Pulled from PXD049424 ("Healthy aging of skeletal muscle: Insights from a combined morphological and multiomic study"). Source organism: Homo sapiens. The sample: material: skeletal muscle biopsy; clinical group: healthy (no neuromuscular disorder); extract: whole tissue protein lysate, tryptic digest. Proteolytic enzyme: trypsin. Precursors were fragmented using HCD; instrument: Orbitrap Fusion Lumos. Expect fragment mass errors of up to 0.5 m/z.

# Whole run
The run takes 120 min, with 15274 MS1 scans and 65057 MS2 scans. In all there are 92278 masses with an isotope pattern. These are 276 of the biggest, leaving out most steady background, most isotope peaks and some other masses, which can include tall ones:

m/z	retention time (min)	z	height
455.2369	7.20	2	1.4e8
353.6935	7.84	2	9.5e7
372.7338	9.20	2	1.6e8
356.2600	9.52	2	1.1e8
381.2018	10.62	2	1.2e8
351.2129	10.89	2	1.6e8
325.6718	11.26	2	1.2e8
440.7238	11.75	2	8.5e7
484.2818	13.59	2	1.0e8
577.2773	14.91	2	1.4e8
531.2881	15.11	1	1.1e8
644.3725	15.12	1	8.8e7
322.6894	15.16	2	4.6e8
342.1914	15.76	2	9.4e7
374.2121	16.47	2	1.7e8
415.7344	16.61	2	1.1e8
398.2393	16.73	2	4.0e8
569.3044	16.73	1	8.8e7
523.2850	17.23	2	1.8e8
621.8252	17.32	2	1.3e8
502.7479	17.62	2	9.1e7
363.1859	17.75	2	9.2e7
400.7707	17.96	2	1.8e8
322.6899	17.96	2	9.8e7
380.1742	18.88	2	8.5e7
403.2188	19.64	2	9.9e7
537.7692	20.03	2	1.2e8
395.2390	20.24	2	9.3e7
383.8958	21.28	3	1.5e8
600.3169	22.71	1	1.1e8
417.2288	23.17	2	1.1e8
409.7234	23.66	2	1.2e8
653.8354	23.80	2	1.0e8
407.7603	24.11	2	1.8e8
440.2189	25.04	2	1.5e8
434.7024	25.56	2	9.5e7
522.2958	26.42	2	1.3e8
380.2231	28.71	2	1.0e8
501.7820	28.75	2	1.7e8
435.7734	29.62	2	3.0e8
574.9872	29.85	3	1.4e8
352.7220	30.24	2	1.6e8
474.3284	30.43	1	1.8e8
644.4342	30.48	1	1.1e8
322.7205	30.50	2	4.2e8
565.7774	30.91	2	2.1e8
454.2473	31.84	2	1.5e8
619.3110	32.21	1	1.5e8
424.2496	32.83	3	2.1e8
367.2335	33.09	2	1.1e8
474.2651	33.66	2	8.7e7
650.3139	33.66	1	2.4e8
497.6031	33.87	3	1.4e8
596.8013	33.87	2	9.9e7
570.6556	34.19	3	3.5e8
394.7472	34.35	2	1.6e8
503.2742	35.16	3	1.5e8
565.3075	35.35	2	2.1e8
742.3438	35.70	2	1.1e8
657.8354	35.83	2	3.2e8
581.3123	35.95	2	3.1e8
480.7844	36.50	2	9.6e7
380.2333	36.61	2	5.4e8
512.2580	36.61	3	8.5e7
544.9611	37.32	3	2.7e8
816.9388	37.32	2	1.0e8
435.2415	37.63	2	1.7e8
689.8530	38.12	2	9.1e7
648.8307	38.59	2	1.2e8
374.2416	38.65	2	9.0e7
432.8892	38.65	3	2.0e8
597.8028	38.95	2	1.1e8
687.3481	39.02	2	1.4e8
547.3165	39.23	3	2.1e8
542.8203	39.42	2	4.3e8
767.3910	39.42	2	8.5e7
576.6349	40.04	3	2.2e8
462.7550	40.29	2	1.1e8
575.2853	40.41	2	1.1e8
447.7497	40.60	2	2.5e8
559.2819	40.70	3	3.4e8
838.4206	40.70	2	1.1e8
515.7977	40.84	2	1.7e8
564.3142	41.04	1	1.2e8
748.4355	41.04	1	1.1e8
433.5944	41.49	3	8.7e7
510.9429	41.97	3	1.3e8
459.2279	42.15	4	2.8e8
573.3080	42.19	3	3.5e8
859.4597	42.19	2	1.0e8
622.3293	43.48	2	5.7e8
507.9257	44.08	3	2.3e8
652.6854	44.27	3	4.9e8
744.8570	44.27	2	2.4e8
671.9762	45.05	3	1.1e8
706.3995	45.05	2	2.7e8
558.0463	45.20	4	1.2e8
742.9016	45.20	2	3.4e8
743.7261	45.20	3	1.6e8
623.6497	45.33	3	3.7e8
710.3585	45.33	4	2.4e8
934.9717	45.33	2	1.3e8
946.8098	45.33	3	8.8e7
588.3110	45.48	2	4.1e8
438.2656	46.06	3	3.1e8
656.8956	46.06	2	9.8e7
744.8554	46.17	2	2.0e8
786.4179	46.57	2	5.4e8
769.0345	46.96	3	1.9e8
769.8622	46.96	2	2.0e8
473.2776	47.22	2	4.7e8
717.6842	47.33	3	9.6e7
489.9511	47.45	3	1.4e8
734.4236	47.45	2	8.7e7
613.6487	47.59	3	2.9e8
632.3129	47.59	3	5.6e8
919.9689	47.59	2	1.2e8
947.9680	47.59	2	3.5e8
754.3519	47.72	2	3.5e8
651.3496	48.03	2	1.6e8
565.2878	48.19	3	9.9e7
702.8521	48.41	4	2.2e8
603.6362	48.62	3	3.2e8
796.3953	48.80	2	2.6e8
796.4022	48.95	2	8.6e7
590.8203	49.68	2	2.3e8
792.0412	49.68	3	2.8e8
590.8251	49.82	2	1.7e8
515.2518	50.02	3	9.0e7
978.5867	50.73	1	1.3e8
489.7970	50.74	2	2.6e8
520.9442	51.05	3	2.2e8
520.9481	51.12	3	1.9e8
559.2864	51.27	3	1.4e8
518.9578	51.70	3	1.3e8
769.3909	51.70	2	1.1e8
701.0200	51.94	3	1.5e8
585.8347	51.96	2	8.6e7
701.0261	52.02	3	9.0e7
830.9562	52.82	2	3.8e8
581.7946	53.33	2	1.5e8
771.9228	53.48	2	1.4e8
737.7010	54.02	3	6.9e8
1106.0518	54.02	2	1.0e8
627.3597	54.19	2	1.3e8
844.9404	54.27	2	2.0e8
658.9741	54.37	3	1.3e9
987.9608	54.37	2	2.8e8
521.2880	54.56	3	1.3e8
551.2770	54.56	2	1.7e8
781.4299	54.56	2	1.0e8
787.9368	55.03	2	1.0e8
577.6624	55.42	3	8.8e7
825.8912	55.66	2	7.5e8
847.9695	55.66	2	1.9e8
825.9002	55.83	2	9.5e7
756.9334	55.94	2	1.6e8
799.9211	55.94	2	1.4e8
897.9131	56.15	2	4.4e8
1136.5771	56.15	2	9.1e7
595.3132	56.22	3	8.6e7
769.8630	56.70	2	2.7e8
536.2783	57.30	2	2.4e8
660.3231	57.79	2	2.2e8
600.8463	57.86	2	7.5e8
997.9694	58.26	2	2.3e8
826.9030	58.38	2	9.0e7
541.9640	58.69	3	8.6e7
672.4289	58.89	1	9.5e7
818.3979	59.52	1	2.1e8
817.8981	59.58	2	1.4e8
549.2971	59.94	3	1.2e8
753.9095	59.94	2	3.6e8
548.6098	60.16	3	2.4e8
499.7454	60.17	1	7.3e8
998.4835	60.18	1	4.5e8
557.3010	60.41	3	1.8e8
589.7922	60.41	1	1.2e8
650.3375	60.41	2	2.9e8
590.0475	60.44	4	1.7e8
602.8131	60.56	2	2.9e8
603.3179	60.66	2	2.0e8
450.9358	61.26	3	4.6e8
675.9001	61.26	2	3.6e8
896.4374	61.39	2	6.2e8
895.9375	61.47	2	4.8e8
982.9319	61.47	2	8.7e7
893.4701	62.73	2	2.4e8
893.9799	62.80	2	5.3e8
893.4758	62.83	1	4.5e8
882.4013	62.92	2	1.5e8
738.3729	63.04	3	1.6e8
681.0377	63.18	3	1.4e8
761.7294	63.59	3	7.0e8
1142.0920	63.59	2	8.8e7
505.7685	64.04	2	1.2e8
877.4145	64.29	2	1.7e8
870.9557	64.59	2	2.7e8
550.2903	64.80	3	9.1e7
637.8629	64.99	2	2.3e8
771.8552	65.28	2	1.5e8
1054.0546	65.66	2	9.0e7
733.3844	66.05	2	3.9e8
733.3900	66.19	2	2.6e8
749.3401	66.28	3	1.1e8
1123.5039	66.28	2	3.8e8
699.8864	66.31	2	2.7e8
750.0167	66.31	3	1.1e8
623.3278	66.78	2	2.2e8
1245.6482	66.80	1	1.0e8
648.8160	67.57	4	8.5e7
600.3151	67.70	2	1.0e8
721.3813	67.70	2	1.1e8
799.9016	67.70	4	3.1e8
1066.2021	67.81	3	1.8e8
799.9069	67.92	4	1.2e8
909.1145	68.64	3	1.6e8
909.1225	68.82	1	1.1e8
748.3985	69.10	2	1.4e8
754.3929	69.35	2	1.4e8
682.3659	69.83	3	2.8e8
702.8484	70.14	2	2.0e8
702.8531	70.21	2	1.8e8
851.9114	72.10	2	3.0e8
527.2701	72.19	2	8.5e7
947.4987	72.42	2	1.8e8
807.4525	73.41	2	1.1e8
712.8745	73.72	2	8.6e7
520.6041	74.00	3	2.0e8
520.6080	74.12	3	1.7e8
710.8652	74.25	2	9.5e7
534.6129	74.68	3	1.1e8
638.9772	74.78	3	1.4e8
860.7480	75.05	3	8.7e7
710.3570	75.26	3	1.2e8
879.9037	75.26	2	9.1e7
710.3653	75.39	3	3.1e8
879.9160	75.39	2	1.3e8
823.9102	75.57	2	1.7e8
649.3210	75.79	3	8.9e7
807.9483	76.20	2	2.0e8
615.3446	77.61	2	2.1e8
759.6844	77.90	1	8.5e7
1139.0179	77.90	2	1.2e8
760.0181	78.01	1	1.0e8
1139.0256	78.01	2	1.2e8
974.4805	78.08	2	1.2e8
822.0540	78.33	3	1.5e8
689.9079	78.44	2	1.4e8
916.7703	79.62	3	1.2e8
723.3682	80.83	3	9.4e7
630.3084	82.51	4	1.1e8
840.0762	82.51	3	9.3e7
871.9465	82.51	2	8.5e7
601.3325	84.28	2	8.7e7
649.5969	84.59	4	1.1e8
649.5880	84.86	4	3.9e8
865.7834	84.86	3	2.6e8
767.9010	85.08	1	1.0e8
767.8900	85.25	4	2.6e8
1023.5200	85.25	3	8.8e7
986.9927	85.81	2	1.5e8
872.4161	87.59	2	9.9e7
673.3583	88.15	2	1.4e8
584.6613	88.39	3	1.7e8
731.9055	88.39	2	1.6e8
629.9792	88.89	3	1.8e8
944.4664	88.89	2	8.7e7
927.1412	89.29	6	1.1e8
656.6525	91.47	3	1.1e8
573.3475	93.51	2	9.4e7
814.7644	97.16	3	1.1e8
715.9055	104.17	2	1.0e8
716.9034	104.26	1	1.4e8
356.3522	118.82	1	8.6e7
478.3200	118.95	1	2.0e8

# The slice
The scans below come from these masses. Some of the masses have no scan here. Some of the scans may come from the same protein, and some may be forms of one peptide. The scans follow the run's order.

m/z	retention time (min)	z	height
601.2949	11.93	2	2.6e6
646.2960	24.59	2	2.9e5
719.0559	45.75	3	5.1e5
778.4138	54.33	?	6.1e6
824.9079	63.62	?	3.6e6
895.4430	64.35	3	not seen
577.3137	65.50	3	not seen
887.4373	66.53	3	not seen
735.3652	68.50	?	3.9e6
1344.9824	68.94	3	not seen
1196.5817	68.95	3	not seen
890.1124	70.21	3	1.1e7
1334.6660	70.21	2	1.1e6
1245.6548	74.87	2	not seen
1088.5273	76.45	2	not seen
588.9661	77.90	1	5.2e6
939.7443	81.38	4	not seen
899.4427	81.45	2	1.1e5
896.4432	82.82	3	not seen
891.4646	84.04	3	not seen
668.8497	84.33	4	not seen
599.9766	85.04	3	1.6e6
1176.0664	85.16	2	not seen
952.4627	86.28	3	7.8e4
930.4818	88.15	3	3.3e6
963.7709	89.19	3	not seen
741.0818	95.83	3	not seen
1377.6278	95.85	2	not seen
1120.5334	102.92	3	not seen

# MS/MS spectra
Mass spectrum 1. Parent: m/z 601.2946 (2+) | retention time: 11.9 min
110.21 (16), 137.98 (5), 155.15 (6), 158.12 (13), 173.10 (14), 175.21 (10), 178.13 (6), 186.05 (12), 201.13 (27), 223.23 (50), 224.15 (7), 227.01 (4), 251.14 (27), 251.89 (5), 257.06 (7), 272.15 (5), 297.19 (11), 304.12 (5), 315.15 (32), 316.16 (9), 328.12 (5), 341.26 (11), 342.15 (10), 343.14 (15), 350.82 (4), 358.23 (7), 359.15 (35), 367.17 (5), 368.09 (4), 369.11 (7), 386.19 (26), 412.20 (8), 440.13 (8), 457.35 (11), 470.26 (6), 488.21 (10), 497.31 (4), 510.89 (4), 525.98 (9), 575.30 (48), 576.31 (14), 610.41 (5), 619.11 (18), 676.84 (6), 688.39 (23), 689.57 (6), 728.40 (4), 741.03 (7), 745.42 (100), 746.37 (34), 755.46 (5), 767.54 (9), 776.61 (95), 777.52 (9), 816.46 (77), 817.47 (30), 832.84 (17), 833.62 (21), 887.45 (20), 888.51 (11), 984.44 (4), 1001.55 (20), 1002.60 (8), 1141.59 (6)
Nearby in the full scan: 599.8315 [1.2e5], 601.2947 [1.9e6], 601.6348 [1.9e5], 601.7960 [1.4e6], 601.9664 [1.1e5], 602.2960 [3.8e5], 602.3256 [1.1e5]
Hits:
  AENAAGISEPSR, probability 99%
From: Titin (TTN, Q8WZ42)
Peak assignments: y1 at 175.21; y3 at 359.15; y4 at 488.21; y5 at 575.30; y6 at 688.39; y7 at 745.42; y8 at 816.46; y9 at 887.45; y10 at 1001.55; b2 at 201.13; b3 at 315.15; b4 at 386.19; b5 at 457.35; y1-17 at 158.12; y3-18 at 341.26; y4-18 at 470.26; y7-17 at 728.40; y10-17 at 984.44; b3-18 at 297.19; b4-17 at 369.11; b5-17 at 440.13; b6-17 at 497.31; b7-17 at 610.41; a2 at 173.10; a4 at 358.23; y5 iso1 at 576.31; y6 iso1 at 689.57; y7 iso1 at 746.37; y8 iso1 at 817.47; y9 iso1 at 888.51; y10 iso1 at 1002.60

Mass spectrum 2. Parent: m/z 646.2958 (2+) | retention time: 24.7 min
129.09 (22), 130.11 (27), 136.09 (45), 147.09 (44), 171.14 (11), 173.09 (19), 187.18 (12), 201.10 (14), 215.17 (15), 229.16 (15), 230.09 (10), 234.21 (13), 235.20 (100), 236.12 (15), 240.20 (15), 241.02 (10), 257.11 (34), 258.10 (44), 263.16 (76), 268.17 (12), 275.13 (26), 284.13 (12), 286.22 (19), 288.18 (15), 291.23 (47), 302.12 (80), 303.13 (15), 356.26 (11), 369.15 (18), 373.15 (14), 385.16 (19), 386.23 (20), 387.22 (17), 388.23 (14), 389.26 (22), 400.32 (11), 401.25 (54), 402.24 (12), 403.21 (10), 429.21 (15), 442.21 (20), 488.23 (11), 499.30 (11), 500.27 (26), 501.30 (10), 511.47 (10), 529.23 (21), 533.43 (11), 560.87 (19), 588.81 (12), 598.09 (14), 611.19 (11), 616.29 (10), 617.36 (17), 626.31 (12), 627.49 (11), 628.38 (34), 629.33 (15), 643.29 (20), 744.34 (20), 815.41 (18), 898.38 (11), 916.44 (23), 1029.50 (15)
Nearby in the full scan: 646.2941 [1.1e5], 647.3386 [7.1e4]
Hits:
  YVITATNSC[Trioxidation]GSK, probability 90%
From: Titin (TTN, Q8WZ42)
Peak assignments: y1 at 147.09; y2 at 234.21; y3 at 291.23; y4 at 442.21; y5 at 529.23; y6 at 643.29; y7 at 744.34; y8 at 815.41; y9 at 916.44; y10 at 1029.50; b2 at 263.16; y1-17 at 130.11; y9-18 at 898.38; a2 at 235.20

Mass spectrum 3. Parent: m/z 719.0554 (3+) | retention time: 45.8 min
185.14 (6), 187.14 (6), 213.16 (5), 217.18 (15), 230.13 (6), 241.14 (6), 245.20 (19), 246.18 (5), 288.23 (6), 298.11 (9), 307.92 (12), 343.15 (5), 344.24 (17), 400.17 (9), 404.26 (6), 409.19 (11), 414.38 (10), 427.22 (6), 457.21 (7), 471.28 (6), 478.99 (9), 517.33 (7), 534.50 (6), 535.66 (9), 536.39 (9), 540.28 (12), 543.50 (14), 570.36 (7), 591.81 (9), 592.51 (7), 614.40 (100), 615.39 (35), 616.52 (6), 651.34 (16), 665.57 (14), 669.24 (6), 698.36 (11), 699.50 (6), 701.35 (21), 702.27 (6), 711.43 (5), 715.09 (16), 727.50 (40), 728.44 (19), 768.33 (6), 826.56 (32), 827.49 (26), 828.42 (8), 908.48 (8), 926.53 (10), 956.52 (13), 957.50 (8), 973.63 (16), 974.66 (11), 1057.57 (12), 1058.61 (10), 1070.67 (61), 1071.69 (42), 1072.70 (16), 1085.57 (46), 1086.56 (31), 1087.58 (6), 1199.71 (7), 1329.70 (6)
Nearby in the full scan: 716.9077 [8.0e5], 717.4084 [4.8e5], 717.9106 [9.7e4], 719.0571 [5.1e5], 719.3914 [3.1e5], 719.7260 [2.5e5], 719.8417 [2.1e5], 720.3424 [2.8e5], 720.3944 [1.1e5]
Hits:
  RKGEVQEEEPFVLPLTQR, probability 99%
From: Titin (TTN, Q8WZ42)
Peak assignments: y3 at 404.26; y4 at 517.33; y5 at 614.40; y5^2 at 307.92; y6 at 727.50; y7 at 826.56; y8 at 973.63; y9 at 1070.67; y10 at 1199.71; b4 at 471.28; b5 at 570.36; b6 at 698.36; b7^2 at 414.38; b8 at 956.52; b8^2 at 478.99; b9 at 1085.57; b9^2 at 543.50; b10^2 at 591.81; b11 at 1329.70; b11^2 at 665.57; b12^2 at 715.09; y5 iso1 at 615.39; b6 iso1 at 699.50; y6 iso1 at 728.44; b8 iso1 at 957.50; y8 iso1 at 974.66; y9 iso1 at 1071.69; b9 iso1 at 1086.56

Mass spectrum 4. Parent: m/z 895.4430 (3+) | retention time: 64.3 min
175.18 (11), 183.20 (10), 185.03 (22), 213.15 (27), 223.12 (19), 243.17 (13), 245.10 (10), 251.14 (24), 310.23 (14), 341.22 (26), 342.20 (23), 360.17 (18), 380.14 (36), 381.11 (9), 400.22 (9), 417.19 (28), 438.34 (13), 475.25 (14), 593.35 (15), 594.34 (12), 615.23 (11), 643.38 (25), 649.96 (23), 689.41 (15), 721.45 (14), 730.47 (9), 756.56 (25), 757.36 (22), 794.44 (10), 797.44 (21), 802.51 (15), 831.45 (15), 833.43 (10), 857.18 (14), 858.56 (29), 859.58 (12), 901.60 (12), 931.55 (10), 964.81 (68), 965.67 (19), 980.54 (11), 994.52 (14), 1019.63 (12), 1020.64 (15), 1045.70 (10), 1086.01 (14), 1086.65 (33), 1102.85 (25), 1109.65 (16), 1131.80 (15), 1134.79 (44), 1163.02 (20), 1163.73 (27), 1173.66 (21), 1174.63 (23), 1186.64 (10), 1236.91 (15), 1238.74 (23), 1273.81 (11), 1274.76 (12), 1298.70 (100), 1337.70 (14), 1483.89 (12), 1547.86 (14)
Hits:
  DPFGPPDAPDKPIVEDVTSNSM[Oxidation]LVK, probability 99%
From: Titin (TTN, Q8WZ42)
Peak assignments: y5 at 593.35; y7 at 794.44; y9 at 994.52; y10 at 1109.65; y11 at 1238.74; y12 at 1337.70; y14 at 1547.86; y20^2 at 1086.01; y21^2 at 1134.79; y22^2 at 1163.02; y23^2 at 1236.91; b2 at 213.15; b3 at 360.17; b4 at 417.19; b8 at 797.44; y6-18 at 689.41; a2 at 185.03

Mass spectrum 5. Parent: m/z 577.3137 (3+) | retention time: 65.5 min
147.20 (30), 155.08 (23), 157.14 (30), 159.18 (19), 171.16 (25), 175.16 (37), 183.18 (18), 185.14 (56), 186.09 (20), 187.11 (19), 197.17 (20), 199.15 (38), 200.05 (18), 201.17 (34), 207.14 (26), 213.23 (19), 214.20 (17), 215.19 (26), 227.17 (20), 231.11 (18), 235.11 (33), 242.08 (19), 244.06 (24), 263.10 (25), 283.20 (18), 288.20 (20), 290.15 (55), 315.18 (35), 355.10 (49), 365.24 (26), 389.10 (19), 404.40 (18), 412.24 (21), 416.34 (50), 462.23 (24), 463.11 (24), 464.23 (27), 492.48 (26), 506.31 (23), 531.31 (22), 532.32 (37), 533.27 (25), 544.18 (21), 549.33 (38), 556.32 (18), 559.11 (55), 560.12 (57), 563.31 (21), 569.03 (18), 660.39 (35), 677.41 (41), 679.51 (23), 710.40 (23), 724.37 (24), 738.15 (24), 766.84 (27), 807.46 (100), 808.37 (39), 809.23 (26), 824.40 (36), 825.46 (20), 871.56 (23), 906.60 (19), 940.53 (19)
Hits:
  TPGPPINFVFEDIRK, probability 99%
From: Titin (TTN, Q8WZ42)
Peak assignments: y1 at 147.20; y3 at 416.34; y4 at 531.31; y5 at 660.39; y6 at 807.46; y7 at 906.60; y12^2 at 738.15; b2 at 199.15; b6 at 563.31; b7 at 677.41; b8 at 824.40; b9^2 at 462.23; a2 at 171.16; y6 iso1 at 808.37; b8 iso1 at 825.46

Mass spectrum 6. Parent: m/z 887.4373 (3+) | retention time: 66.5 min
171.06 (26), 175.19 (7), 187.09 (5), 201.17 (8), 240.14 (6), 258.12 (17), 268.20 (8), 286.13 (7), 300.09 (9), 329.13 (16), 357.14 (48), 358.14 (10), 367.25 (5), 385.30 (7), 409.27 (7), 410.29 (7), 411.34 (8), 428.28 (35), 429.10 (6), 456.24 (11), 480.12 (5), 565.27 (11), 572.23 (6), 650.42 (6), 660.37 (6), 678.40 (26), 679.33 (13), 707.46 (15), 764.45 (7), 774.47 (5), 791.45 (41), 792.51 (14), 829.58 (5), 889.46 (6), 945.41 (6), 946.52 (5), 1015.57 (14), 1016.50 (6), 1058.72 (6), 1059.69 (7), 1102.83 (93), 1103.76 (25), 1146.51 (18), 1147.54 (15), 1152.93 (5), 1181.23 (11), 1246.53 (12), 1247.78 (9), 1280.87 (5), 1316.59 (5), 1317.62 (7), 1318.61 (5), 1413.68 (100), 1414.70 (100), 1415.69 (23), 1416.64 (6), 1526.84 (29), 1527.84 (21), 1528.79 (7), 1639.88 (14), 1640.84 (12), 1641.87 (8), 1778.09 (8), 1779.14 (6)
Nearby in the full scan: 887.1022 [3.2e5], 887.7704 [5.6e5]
Hits:
  VAEGVPTTQHLLPGLMEGQ[Deamidated]EYSFR, probability 25%
  VAEGVPTTQ[Deamidated]HLLPGLMEGQEYSFR, probability 25%
From: Titin (TTN, Q8WZ42), if the peptide is right
Peak assignments, taking the likeliest candidate: y1 at 175.19; y3 at 409.27; y4 at 572.23; y11 at 1317.62; y13^2 at 764.45; y15 at 1778.09; y15^2 at 889.46; y19^2 at 1102.83; y20^2 at 1152.93; y21^2 at 1181.23; b2 at 171.06; b3 at 300.09; b4 at 357.14; b5 at 456.24; b12 at 1246.53; a4 at 329.13; a5 at 428.28; b4 iso1 at 358.14; y11 iso1 at 1318.61; y15 iso1 at 1779.14

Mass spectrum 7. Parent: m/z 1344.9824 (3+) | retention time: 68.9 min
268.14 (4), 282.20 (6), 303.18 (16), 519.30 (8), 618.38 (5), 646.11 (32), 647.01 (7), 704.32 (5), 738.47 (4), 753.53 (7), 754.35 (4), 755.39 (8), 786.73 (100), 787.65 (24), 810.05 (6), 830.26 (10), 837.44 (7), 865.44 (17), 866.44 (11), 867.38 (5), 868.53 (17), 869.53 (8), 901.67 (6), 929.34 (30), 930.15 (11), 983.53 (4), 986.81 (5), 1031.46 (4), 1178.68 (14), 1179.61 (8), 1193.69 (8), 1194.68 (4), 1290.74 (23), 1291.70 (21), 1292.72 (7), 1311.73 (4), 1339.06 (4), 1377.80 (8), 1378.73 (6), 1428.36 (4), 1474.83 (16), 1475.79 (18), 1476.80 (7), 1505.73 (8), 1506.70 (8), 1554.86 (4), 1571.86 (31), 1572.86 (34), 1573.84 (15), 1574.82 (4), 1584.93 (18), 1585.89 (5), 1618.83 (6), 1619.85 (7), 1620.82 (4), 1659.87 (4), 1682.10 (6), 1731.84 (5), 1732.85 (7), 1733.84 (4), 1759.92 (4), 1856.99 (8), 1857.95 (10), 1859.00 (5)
Hits: no confident match

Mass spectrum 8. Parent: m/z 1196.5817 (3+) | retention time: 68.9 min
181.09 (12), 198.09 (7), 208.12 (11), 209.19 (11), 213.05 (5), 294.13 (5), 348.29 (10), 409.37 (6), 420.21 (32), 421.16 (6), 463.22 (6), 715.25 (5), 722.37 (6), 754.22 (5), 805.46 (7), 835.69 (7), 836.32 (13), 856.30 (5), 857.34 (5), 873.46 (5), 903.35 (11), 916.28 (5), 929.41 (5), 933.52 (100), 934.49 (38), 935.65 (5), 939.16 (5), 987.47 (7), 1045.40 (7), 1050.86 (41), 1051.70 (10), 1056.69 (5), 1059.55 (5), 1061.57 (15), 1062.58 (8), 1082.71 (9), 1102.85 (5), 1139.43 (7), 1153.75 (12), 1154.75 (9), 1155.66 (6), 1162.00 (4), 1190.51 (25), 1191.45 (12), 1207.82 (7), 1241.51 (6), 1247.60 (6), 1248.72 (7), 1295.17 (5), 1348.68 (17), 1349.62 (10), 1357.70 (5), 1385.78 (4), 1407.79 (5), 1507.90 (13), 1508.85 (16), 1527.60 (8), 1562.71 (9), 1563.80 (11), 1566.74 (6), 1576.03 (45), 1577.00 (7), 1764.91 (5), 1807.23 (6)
Hits:
  QPPDPPVDVEVHN[Deamidated]PTAEAMTITWKPPLYDGGSK, probability 55%
From: Titin (TTN, Q8WZ42), if the peptide is right
Peak assignments: y4 at 348.29; y5 at 463.22; y8 at 836.32; y9 at 933.52; y10 at 1061.57; y11 at 1247.60; y12 at 1348.68; y14 at 1562.71; y16 at 1764.91; y21^2 at 1139.43; y28^2 at 1527.60; y29^2 at 1576.03; y29^3 at 1050.86; y23-18^2 at 1248.72; y29-18^2 at 1566.74; b2-18 at 208.12; b4-18 at 420.21; b13-18 at 1407.79; b17-18^2 at 903.35; a2 at 198.09; p-18^3 at 1190.51; y9 iso1 at 934.49; y10 iso1 at 1062.58; y12 iso1 at 1349.62

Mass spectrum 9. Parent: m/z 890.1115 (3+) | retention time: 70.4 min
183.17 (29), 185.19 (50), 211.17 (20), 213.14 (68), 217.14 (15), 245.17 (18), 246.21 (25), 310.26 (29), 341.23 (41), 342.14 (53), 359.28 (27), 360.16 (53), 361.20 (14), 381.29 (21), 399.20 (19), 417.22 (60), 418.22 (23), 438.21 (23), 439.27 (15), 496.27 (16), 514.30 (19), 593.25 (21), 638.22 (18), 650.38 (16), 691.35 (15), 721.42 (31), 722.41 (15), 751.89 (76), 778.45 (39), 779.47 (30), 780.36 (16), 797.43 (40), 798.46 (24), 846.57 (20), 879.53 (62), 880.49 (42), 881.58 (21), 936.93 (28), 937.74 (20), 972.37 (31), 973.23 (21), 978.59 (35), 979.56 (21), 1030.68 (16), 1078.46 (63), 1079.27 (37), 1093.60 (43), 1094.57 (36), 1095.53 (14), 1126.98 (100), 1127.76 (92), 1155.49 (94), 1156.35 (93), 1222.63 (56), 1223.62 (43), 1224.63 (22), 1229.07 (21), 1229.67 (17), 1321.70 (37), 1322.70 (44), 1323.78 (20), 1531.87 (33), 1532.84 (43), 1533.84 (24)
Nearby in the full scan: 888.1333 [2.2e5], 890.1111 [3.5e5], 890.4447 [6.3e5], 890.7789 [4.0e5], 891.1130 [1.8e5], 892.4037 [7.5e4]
Against scan 4, the neutral mass is about 15.99 Da lighter. The peaks in common include scan 4's b2, b3, b4 and b8. Moved by the same mass: that scan's y7 to 778.45, y9 to 978.59, y10 to 1093.60, y11 to 1222.63, y12 to 1321.70.
Hits:
  DPFGPPDAPDKPIVEDVTSNSMLVK, probability 99%
From: Titin (TTN, Q8WZ42)
Peak assignments: y2 at 246.21; y3 at 359.28; y6 at 691.35; y7 at 778.45; y8 at 879.53; y9 at 978.59; y10 at 1093.60; y11 at 1222.63; y12 at 1321.70; y14 at 1531.87; y18^2 at 972.37; y20^2 at 1078.46; y21^2 at 1126.98; y23^2 at 1229.07; b2 at 213.14; b3 at 360.16; b4 at 417.22; b5 at 514.30; b8 at 797.43; y3-18 at 341.23; b3-18 at 342.14; b4-18 at 399.20; b5-18 at 496.27; b6-18 at 593.25; a2 at 185.19; y17^2 or b18-18^2 at 936.93; b22^2 or y22^2 at 1155.49; b3 iso1 at 361.20; b4 iso1 at 418.22; b8 iso1 at 798.46; y8 iso1 at 880.49; y9 iso1 at 979.56; y10 iso1 at 1094.57; y11 iso1 at 1223.62

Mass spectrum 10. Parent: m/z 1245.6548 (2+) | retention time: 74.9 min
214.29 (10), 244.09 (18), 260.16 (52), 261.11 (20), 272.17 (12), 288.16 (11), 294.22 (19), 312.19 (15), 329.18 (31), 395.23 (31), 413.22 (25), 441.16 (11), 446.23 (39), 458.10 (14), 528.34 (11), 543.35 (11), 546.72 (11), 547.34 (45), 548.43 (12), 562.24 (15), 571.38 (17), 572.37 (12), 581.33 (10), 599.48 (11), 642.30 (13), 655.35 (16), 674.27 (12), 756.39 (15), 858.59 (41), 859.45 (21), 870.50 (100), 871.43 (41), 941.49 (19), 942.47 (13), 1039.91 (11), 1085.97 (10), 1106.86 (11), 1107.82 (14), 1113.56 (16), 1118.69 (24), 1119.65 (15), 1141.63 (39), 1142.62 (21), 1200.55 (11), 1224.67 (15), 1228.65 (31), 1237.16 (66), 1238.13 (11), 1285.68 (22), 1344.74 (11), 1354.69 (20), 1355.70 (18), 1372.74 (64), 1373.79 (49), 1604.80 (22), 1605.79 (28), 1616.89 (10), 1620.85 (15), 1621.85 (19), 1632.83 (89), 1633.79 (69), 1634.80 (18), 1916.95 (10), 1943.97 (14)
Hits:
  RGDEIALDASISGSPYPTITWIK, probability 90%
From: Titin (TTN, Q8WZ42)
Peak assignments: y2 at 260.16; y3 at 446.23; y4 at 547.34; y7 at 858.59; y9 at 1118.69; y15 at 1620.85; b2 at 214.29; b3 at 329.18; b4 at 458.10; b5 at 571.38; b6 at 642.30; b8 at 870.50; b9 at 941.49; b11 at 1141.63; b12 at 1228.65; b13 at 1285.68; b14 at 1372.74; b16 at 1632.83; b19 at 1943.97; b3-17 at 312.19; b4-17 at 441.16; b14-18 at 1354.69; a5 at 543.35; a14 at 1344.74; a16 at 1604.80; y4 iso1 at 548.43; y7 iso1 at 859.45; b8 iso1 at 871.43; b9 iso1 at 942.47; y9 iso1 at 1119.65; b11 iso1 at 1142.62; b14 iso1 at 1373.79; y15 iso1 at 1621.85; b16 iso1 at 1633.79

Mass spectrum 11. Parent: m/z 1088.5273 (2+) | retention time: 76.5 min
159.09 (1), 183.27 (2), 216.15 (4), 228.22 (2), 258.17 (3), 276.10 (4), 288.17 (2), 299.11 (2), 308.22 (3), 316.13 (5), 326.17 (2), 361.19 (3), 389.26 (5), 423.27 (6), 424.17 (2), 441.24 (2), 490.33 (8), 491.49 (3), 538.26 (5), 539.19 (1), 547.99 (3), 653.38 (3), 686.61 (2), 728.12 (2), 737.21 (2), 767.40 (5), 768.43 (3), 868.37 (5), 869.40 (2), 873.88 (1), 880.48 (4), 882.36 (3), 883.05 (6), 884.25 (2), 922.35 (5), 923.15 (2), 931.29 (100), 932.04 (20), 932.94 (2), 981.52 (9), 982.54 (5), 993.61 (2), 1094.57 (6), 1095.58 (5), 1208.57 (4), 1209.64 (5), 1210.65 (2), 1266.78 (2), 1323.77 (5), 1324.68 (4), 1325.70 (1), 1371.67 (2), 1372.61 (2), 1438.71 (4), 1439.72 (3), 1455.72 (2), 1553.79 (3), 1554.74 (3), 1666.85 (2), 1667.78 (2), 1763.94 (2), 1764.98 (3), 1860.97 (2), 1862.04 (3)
Hits:
  WEPPLDDGGSEIINYTLEK, probability 99%
From: Titin (TTN, Q8WZ42)
Peak assignments: y2 at 276.10; y3 at 389.26; y4 at 490.33; y5 at 653.38; y6 at 767.40; y7 at 880.48; y8 at 993.61; y10 at 1209.64; y12 at 1323.77; y13 at 1438.71; y14 at 1553.79; y16 at 1763.94; y17 at 1860.97; y17^2 at 931.29; b2 at 316.13; y2-18 at 258.17; a2 at 288.17; a8 at 882.36; y4 iso1 at 491.49; y6 iso1 at 768.43; y10 iso1 at 1210.65; y12 iso1 at 1324.68; y13 iso1 at 1439.72; y14 iso1 at 1554.74; y17 iso1 at 1862.04

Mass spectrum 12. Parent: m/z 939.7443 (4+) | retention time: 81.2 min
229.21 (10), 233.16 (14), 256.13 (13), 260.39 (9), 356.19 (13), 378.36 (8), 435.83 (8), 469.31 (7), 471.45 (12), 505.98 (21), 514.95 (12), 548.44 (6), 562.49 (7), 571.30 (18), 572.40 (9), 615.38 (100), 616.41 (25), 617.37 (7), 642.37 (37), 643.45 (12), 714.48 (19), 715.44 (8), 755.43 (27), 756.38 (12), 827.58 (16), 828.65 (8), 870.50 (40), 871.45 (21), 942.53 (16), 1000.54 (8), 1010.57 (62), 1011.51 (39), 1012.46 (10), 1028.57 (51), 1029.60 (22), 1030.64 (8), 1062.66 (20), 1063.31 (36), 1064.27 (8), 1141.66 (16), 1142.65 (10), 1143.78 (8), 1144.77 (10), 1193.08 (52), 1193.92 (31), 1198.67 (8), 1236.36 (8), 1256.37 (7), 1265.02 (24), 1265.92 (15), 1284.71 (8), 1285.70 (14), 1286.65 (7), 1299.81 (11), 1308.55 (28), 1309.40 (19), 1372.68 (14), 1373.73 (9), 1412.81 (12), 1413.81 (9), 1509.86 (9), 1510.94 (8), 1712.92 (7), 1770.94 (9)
Relative to scan 10, the neutral mass is about 1265.65 Da heavier. Recurring here: scan 10's b5, b6, b8, b11, b13, b14 and y2.
Hits:
  RGDEIALDASISGSPYPTITWIKDENVIVPEEIK, probability 99%
From: Titin (TTN, Q8WZ42)
Peak assignments: y2 at 260.39; y5 at 615.38; y6 at 714.48; y7 at 827.58; y11 at 1284.71; y12 at 1412.81; y20^2 at 1193.08; y21^2 at 1236.36; y22^2 at 1265.02; y23^2 at 1308.55; b5 at 571.30; b6 at 642.37; b7 at 755.43; b7^2 at 378.36; b8 at 870.50; b8^2 at 435.83; b9^2 at 471.45; b10 at 1028.57; b10^2 at 514.95; b11 at 1141.66; b13 at 1285.70; b14 at 1372.68; b10-18 at 1010.57; b11-18^2 at 562.49; b17-17 at 1712.92; a10 at 1000.54; y18^2 or y29^3 at 1062.66; b5 iso1 at 572.40; y5 iso1 at 616.41; y6 iso1 at 715.44; b7 iso1 at 756.38; y7 iso1 at 828.65; b8 iso1 at 871.45; b10-18 iso1 at 1011.51; b10 iso1 at 1029.60; b11 iso1 at 1142.65; b13 iso1 at 1286.65; b14 iso1 at 1373.73; y12 iso1 at 1413.81

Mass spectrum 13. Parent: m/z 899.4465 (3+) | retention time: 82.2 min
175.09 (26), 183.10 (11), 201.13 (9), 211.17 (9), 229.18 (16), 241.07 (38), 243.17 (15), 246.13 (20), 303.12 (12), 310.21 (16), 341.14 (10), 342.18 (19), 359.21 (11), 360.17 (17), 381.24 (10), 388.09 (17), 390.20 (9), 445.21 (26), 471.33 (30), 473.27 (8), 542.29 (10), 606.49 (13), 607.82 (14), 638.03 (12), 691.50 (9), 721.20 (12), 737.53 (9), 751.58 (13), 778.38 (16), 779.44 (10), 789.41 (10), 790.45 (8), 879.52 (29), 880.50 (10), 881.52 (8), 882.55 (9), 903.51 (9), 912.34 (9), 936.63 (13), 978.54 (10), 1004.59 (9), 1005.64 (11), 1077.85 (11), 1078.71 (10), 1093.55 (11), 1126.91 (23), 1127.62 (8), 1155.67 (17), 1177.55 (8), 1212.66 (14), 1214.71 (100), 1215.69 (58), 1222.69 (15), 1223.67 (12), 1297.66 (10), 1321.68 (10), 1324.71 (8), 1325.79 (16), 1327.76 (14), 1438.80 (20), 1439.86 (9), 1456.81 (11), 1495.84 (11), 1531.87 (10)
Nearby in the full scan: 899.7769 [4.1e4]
Compared with scan 9, this peptide measures about 28.01 Da heavier. Shared peaks include scan 9's y7, y8, y9, y10, y11, y12, y14 and y21^2. Shifted by that mass: that scan's b2 to 241.07, b3 to 388.09, b4 to 445.21, b5 to 542.29.
Hits:
  [Formyl]-DPFGPPDAPDKPIVEDVTSNSMLVK, probability 90%
From: Titin (TTN, Q8WZ42)
Peak assignments: y2 at 246.13; y3 at 359.21; y6 at 691.50; y7 at 778.38; y8 at 879.52; y9 at 978.54; y10 at 1093.55; y11 at 1222.69; y12 at 1321.68; y14 at 1531.87; y17^2 at 936.63; y21^2 at 1126.91; y21^3 at 751.58; b2 at 241.07; b3 at 388.09; b4 at 445.21; b5 at 542.29; y2-17 at 229.18; y3-17 at 342.18; y4-17 at 473.27; a3 at 360.17; y7 iso1 at 779.44; y8 iso1 at 880.50; y11 iso1 at 1223.67

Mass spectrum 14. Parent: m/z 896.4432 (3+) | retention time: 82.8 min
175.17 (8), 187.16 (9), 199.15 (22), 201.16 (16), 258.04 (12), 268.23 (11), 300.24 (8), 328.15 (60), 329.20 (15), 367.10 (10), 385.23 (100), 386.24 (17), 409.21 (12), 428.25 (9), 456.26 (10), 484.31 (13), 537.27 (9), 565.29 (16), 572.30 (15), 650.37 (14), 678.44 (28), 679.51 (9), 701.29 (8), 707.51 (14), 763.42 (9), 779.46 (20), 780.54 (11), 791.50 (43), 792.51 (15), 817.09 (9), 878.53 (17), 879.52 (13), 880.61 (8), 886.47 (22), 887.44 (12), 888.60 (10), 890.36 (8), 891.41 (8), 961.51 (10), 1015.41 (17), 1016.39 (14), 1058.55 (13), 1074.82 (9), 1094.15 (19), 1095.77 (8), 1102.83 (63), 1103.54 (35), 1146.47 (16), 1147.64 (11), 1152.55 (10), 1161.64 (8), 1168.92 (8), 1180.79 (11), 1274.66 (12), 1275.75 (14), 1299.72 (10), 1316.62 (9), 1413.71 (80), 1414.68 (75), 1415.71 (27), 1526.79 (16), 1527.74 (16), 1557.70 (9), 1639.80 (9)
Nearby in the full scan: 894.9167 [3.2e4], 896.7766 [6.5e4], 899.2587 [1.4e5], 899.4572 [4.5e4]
Hits:
  [Formyl]-VAEGVPTTQHLLPGLMEGQEYSFR, probability 90%
From: Titin (TTN, Q8WZ42)
Peak assignments: y1 at 175.17; y3 at 409.21; y4 at 572.30; y5 at 701.29; y7 at 886.47; y8 at 1015.41; y9 at 1146.47; y11 at 1316.62; y12 at 1413.71; y12^2 at 707.51; y13 at 1526.79; y14 at 1639.80; y19^2 at 1102.83; y20^2 at 1152.55; y21^2 at 1180.79; b2 at 199.15; b3 at 328.15; b4 at 385.23; b5 at 484.31; b11 at 1161.64; b12 at 1274.66; b20^2 at 1058.55; a3 at 300.24; a5 or b9^2 at 456.26; p-18^3 at 890.36; b4 iso1 at 386.24; y7 iso1 at 887.44; y8 iso1 at 1016.39; y9 iso1 at 1147.64; y12 iso1 at 1414.68; y13 iso1 at 1527.74

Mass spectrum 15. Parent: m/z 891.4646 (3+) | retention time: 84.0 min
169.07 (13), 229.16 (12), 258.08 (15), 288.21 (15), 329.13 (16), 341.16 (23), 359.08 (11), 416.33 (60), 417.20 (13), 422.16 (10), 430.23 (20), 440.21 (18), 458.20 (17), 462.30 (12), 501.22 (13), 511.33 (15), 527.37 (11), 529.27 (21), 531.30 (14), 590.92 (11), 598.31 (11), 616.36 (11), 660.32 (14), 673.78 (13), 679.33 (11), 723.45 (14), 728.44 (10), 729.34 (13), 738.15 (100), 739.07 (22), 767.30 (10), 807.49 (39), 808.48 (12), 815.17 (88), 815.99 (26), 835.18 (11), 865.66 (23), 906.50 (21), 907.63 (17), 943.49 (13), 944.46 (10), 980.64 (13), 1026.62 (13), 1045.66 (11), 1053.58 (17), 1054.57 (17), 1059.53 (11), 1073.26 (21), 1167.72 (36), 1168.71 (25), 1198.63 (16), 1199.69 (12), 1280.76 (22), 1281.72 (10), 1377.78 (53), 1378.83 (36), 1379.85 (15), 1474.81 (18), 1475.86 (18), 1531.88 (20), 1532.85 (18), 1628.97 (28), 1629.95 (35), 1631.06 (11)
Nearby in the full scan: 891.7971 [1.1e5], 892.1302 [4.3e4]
Against scan 5, the neutral mass is about 942.45 Da heavier. Shared peaks include scan 5's y3, y4, y5, y6, y7 and y12^2.
Hits:
  APC[Carbamidomethyl]TVSVLDTPGPPINFVFEDIRK, probability 99%
From: Titin (TTN, Q8WZ42)
Peak assignments: y3 at 416.33; y4 at 531.30; y5 at 660.32; y6 at 807.49; y7 at 906.50; y8 at 1053.58; y8^2 at 527.37; y9 at 1167.72; y10 at 1280.76; y11 at 1377.78; y12 at 1474.81; y12^2 at 738.15; y13 at 1531.88; y14 at 1628.97; y14^2 at 815.17; y15^2 at 865.66; b2 at 169.07; b3 at 329.13; b4 at 430.23; b5 at 529.27; b6 at 616.36; b9 at 943.49; b12 at 1198.63; b6-18 at 598.31; b10-18 at 1026.62; b12-18^2 at 590.92; b5-18 or y13^3 at 511.33; y3 iso1 at 417.20; y6 iso1 at 808.48; y9 iso1 at 1168.71; b12 iso1 at 1199.69; y10 iso1 at 1281.72; y11 iso1 at 1378.83; y12 iso1 at 1475.86; y13 iso1 at 1532.85; y14 iso1 at 1629.95

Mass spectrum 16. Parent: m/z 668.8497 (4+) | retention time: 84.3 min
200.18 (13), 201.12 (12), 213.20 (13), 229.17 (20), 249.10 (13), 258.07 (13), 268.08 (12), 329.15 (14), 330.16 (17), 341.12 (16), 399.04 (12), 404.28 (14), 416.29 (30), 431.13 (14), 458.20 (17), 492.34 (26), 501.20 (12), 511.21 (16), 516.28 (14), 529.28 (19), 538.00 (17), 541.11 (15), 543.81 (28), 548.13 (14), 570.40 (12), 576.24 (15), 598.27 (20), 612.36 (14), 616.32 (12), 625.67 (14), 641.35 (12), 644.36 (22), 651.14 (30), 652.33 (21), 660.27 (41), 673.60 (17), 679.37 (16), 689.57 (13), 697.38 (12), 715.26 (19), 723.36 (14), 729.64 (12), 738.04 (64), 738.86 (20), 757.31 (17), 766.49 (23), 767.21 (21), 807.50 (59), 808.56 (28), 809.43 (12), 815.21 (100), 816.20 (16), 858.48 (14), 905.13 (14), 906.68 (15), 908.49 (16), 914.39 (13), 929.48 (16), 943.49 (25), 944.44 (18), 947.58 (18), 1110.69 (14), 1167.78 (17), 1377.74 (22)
The same neutral mass as scan 15, in a different charge state and at about the same time. The peaks in common include scan 15's b6, b9, y3, y5, y6, y11, y12^2 and y14^2.
Hits:
  APC[Carbamidomethyl]TVSVLDTPGPPINFVFEDIRK, probability 99%
From: Titin (TTN, Q8WZ42)
Peak assignments: y3 at 416.29; y5 at 660.27; y6 at 807.50; y6^2 at 404.28; y11 at 1377.74; y11^2 at 689.57; y12^2 at 738.04; y13^2 at 766.49; y14^2 at 815.21; b3 at 329.15; b5 at 529.28; b6 at 616.32; b7 at 715.26; b9 at 943.49; b5-18 at 511.21; b6-18 at 598.27; a5 at 501.20; y6 iso1 at 808.56; b9 iso1 at 944.44

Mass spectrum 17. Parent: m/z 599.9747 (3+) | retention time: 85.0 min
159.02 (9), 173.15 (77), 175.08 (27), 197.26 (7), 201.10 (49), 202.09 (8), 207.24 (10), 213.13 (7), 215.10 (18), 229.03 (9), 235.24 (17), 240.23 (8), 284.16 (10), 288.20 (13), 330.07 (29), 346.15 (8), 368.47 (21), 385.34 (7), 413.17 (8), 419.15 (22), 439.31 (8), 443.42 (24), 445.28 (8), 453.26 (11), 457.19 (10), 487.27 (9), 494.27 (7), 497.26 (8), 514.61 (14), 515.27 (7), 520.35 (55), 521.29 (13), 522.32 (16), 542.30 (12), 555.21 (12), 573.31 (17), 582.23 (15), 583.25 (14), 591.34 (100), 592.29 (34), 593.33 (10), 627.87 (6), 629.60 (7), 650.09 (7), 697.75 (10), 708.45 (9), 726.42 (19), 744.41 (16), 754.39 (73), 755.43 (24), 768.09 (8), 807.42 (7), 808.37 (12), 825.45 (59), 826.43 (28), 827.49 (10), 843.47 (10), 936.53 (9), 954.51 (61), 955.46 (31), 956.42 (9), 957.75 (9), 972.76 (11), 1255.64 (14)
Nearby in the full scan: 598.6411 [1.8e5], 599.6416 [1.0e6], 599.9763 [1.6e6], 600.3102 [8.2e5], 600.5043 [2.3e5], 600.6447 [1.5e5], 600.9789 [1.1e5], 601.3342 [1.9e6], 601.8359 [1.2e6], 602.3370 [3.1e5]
Hits:
  AENAAGISEPSRATPPTK as its M+1 isotope, probability 25%
From: Titin (TTN, Q8WZ42), if the peptide is right
Peak assignments: y9 at 954.51; y10^2 at 542.30; b2 at 201.10; b5 at 457.19; b9 at 843.47; b11^2 at 514.61; b13^2 at 627.87; b5-18 at 439.31; b6-17 at 497.26; b9-18^2 at 413.17; a2 at 173.15; b9-18 or b17^2 at 825.45; y9 iso1 at 955.46

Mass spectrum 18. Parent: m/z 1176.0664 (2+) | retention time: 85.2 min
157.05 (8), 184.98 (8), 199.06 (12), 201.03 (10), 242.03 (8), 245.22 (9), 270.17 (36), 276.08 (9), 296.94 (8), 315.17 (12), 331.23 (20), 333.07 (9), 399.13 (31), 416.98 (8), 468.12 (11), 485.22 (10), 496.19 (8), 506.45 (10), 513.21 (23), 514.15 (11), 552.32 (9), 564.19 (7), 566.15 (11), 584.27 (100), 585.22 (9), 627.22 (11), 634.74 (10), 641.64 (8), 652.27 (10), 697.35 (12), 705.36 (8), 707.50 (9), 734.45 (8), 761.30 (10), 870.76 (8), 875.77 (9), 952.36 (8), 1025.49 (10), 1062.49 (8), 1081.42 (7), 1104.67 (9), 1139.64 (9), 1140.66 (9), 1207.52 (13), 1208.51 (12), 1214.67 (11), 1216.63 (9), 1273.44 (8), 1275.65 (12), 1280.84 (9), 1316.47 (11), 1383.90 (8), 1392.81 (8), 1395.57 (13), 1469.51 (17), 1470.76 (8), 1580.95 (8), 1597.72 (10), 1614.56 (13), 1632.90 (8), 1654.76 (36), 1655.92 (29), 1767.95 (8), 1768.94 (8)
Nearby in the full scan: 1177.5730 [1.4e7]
Hits:
  [Formyl]-VAAENAIGQSDYTEIEDSVLAK, probability 90%
From: Titin (TTN, Q8WZ42)
Peak assignments: y3 at 331.23; y7 at 761.30; y10 at 1104.67; y14 at 1597.72; y15 at 1654.76; y16 at 1767.95; b2 at 199.06; b3 at 270.17; b4 at 399.13; b5 at 513.21; b6 at 584.27; b7 at 697.35; y2-17 at 201.03; b5-17 at 496.19; b6-18 at 566.15; b10-17 at 952.36; a3 at 242.03; a5 at 485.22; b6 iso1 at 585.22; y15 iso1 at 1655.92; y16 iso1 at 1768.94

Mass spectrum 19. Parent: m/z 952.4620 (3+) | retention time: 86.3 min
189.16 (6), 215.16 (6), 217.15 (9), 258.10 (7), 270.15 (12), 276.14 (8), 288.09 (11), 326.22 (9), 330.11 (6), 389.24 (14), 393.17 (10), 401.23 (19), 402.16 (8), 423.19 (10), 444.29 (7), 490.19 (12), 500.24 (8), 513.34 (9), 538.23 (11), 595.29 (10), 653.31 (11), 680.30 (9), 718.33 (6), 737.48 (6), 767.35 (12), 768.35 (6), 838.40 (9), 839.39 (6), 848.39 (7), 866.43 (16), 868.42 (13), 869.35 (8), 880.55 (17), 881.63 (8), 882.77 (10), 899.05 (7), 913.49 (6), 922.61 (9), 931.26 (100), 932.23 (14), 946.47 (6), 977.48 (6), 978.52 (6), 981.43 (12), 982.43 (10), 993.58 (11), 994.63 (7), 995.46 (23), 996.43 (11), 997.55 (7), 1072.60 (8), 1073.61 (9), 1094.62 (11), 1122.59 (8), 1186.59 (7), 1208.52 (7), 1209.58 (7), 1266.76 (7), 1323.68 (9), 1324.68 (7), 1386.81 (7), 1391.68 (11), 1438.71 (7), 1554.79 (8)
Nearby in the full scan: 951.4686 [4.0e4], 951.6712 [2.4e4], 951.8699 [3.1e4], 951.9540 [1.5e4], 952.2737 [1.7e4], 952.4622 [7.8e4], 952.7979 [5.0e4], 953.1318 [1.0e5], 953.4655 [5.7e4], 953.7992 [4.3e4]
Compared with scan 11, the neutral mass is about 679.32 Da heavier. Recurring here: scan 11's y4, y5, y6, y7, y8, y12, y13 and y17^2.
Hits:
  TSVLC[Trioxidation]KWEPPLDDGGSEIINYTLEK, probability 85%
From: Titin (TTN, Q8WZ42)
Peak assignments: y2 at 276.14; y3 at 389.24; y4 at 490.19; y5 at 653.31; y6 at 767.35; y7 at 880.55; y8 at 993.58; y9 at 1122.59; y11 at 1266.76; y12 at 1323.68; y13 at 1438.71; y16^2 at 882.77; y17^2 at 931.26; b2 at 189.16; b3 at 288.09; b4 at 401.23; b6 at 680.30; b7 at 866.43; b10^2 at 595.29; y2-18 at 258.10; b3-18 at 270.15; b7-18 at 848.39; b8-18 at 977.48; b8-17 at 978.52; a7 at 838.40; b8 or y18^2 at 995.46; p-18^3 at 946.47; y7 iso1 at 881.63; y8 iso1 at 994.63; y12 iso1 at 1324.68

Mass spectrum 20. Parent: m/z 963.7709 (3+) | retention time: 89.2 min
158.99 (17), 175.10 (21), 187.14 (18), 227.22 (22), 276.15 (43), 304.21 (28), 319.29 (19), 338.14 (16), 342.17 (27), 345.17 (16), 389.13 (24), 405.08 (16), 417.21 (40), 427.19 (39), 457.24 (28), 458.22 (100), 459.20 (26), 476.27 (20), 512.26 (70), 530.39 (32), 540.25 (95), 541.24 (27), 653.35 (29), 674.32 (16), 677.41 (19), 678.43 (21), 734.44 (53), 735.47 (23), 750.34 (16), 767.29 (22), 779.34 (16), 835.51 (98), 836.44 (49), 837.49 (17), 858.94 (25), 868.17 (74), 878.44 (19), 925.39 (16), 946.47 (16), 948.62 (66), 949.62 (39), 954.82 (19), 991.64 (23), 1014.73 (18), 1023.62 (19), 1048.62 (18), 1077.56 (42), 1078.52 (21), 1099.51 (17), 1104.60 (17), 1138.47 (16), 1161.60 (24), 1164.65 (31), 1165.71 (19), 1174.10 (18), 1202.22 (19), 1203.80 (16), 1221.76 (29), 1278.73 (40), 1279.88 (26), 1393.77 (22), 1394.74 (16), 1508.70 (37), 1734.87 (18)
Hits:
  KM[Oxidation]C[Trioxidation]LLNWSDPEDDGGSEITGFIIER, probability 65%
From: Titin (TTN, Q8WZ42), if the peptide is right
Peak assignments: y1 at 175.10; y2 at 304.21; y3 at 417.21; y4 at 530.39; y5 at 677.41; y6 at 734.44; y7 at 835.51; y8 at 948.62; y9 at 1077.56; y10 at 1164.65; y11 at 1221.76; y12 at 1278.73; y13 at 1393.77; y14 at 1508.70; y16 at 1734.87; y16^2 at 868.17; b2 at 276.15; b3 at 427.19; b4 at 540.25; b5 at 653.35; b6 at 767.29; y16-18^2 at 858.94; b6-17 at 750.34; b9-17 at 1138.47; y17^2 or a7 at 925.39; immonium W at 158.99; b4 iso1 at 541.24; y6 iso1 at 735.47; y7 iso1 at 836.44; y8 iso1 at 949.62; y10 iso1 at 1165.71; y12 iso1 at 1279.88; y13 iso1 at 1394.74

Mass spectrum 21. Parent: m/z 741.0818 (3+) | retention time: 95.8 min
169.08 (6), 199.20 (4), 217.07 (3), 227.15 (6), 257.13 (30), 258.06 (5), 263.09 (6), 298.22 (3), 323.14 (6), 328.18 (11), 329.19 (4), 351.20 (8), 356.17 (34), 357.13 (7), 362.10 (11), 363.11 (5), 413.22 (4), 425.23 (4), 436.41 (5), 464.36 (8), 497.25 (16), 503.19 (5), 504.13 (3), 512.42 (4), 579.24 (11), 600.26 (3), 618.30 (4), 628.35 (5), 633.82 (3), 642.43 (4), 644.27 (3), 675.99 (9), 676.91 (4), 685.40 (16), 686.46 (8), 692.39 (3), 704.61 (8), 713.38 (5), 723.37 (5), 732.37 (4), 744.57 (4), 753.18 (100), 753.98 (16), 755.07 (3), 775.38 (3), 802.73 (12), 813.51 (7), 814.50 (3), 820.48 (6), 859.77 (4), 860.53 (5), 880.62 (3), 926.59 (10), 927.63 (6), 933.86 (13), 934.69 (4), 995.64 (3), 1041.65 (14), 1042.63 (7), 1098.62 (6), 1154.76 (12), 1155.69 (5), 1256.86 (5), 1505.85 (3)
Hits:
  [Formyl]-VEVFDVPGPVLDLKPVVTNR, probability 90%
From: Titin (TTN, Q8WZ42)
Peak assignments: y6 at 685.40; y7 at 813.51; y8 at 926.59; y9 at 1041.65; y10 at 1154.76; y12^2 at 675.99; y13^2 at 704.61; y14^2 at 753.18; y15^2 at 802.73; y17^2 at 933.86; b2 at 257.13; b3 at 356.17; b4 at 503.19; b5 at 618.30; b5-18 at 600.26; a3 at 328.18; b3 iso1 at 357.13; y6 iso1 at 686.46; y8 iso1 at 927.63; y9 iso1 at 1042.63; y10 iso1 at 1155.69

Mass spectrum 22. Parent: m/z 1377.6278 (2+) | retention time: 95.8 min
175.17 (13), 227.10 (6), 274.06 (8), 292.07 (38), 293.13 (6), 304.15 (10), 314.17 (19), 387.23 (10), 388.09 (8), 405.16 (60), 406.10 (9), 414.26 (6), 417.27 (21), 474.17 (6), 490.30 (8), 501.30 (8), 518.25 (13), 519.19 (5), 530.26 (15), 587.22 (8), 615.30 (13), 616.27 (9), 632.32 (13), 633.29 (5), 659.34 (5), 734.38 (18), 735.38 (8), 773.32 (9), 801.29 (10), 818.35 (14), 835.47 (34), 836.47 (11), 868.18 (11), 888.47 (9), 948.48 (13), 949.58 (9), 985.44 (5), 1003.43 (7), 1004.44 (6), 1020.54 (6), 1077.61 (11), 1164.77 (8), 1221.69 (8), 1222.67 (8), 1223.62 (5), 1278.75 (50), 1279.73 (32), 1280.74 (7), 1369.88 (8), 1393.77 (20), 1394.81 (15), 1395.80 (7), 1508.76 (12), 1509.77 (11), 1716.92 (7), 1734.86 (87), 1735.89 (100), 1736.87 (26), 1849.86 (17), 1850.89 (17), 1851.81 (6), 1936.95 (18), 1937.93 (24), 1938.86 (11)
Hits:
  MC[Carbamidomethyl]LLNWSDPEDDGGSEITGFIIER, probability 99%
From: Titin (TTN, Q8WZ42)
Peak assignments: y1 at 175.17; y2 at 304.15; y3 at 417.27; y4 at 530.26; y6 at 734.38; y7 at 835.47; y8 at 948.48; y9 at 1077.61; y10 at 1164.77; y11 at 1221.69; y12 at 1278.75; y13 at 1393.77; y14 at 1508.76; y16 at 1734.86; y16^2 at 868.18; y17 at 1849.86; y18 at 1936.95; b2 at 292.07; b3 at 405.16; b4 at 518.25; b5 at 632.32; b6 at 818.35; b8 at 1020.54; y5-18 at 659.34; y16-18 at 1716.92; b2-18 at 274.06; b3-18 at 387.23; b5-17 at 615.30; b6-17 at 801.29; b7-17 at 888.47; b8-17 at 1003.43; a4 at 490.30; b3 iso1 at 406.10; b4 iso1 at 519.19; b5 iso1 at 633.29; y6 iso1 at 735.38; y7 iso1 at 836.47; y8 iso1 at 949.58; y11 iso1 at 1222.67; y12 iso1 at 1279.73; y13 iso1 at 1394.81; y14 iso1 at 1509.77; y16 iso1 at 1735.89; y17 iso1 at 1850.89; y18 iso1 at 1937.93

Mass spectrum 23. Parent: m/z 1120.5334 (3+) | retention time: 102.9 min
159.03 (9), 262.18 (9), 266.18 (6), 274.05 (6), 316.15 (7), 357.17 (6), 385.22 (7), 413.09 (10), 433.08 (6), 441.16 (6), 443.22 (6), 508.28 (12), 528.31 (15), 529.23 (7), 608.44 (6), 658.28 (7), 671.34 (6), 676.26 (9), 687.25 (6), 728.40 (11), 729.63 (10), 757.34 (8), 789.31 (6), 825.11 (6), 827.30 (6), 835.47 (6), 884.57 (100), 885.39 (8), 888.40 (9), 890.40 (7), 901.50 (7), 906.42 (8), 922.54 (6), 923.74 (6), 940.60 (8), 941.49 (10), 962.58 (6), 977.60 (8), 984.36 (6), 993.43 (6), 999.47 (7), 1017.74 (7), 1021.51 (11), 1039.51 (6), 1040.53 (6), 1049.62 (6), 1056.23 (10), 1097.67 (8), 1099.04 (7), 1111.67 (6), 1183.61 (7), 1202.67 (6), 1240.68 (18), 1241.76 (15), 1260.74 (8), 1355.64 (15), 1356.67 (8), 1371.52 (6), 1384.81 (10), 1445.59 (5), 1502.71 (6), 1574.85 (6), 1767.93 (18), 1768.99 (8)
Hits:
  VTDTSSTTIELEWEPPAFN[Deamidated]GGGEIVGYFVDK, probability 98%
From: Titin (TTN, Q8WZ42)
Peak assignments: y2 at 262.18; y4 at 508.28; y5 at 671.34; y6 at 728.40; y8 at 940.60; y11 at 1183.61; y12 at 1240.68; y13 at 1355.64; y14 at 1502.71; y17 at 1767.93; y17^2 at 884.57; b3 at 316.15; b9 at 906.42; y8-18 at 922.54; y20-18^2 at 1097.67; b9-18 at 888.40; b14-18 at 1574.85; immonium W at 159.03; y12 iso1 at 1241.76; y13 iso1 at 1356.67; y17 iso1 at 1768.99

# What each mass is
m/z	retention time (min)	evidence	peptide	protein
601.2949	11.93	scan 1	AENAAGISEPSR	TTN
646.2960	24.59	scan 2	YVITATNSC[Trioxidation]GSK	TTN
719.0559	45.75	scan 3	RKGEVQEEEPFVLPLTQR	TTN
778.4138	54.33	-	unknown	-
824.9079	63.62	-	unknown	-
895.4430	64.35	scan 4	DPFGPPDAPDKPIVEDVTSNSM[Oxidation]LVK	TTN
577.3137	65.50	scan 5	TPGPPINFVFEDIRK	TTN
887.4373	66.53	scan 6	VAEGVPTTQHLLPGLMEGQ[Deamidated]EYSFR (only a guess)	TTN, if the peptide is right
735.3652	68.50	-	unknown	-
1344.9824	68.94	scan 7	unknown	-
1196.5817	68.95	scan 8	QPPDPPVDVEVHN[Deamidated]PTAEAMTITWKPPLYDGGSK (uncertain)	TTN, if the peptide is right
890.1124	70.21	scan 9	DPFGPPDAPDKPIVEDVTSNSMLVK	TTN
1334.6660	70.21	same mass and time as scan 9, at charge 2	DPFGPPDAPDKPIVEDVTSNSMLVK	TTN
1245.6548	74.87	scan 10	RGDEIALDASISGSPYPTITWIK	TTN
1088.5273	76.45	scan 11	WEPPLDDGGSEIINYTLEK	TTN
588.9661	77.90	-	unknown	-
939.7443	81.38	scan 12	RGDEIALDASISGSPYPTITWIKDENVIVPEEIK	TTN
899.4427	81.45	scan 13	[Formyl]-DPFGPPDAPDKPIVEDVTSNSMLVK	TTN
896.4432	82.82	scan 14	[Formyl]-VAEGVPTTQHLLPGLMEGQEYSFR	TTN
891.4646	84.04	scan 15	APC[Carbamidomethyl]TVSVLDTPGPPINFVFEDIRK	TTN
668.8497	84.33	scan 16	APC[Carbamidomethyl]TVSVLDTPGPPINFVFEDIRK	TTN
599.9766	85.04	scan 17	AENAAGISEPSRATPPTK as its M+1 isotope (only a guess)	TTN, if the peptide is right
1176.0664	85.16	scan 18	[Formyl]-VAAENAIGQSDYTEIEDSVLAK	TTN
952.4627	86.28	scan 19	TSVLC[Trioxidation]KWEPPLDDGGSEIINYTLEK	TTN
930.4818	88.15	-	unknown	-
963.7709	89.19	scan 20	KM[Oxidation]C[Trioxidation]LLNWSDPEDDGGSEITGFIIER (uncertain)	TTN, if the peptide is right
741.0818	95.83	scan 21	[Formyl]-VEVFDVPGPVLDLKPVVTNR	TTN
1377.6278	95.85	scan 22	MC[Carbamidomethyl]LLNWSDPEDDGGSEITGFIIER	TTN
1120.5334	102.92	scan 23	VTDTSSTTIELEWEPPAFN[Deamidated]GGGEIVGYFVDK	TTN

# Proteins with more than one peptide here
- Scans 1, 2, 3, 4, 5, 9, 10, 11, 12, 13, 14, 15, 16, 18, 19, 21, 22 and 23: 15 peptides of Titin (TTN, Q8WZ42). These scans cover residues 14960-14983, 15084-15105, 15583-15594, 15620-15653, 15663-15680, 15719-15767, 15825-15849, 15937-15967, 16101-16112, 16118-16137 and 16139-16162 of its 34350 residues. Scans 6, 8, 17 and 20 may belong here too.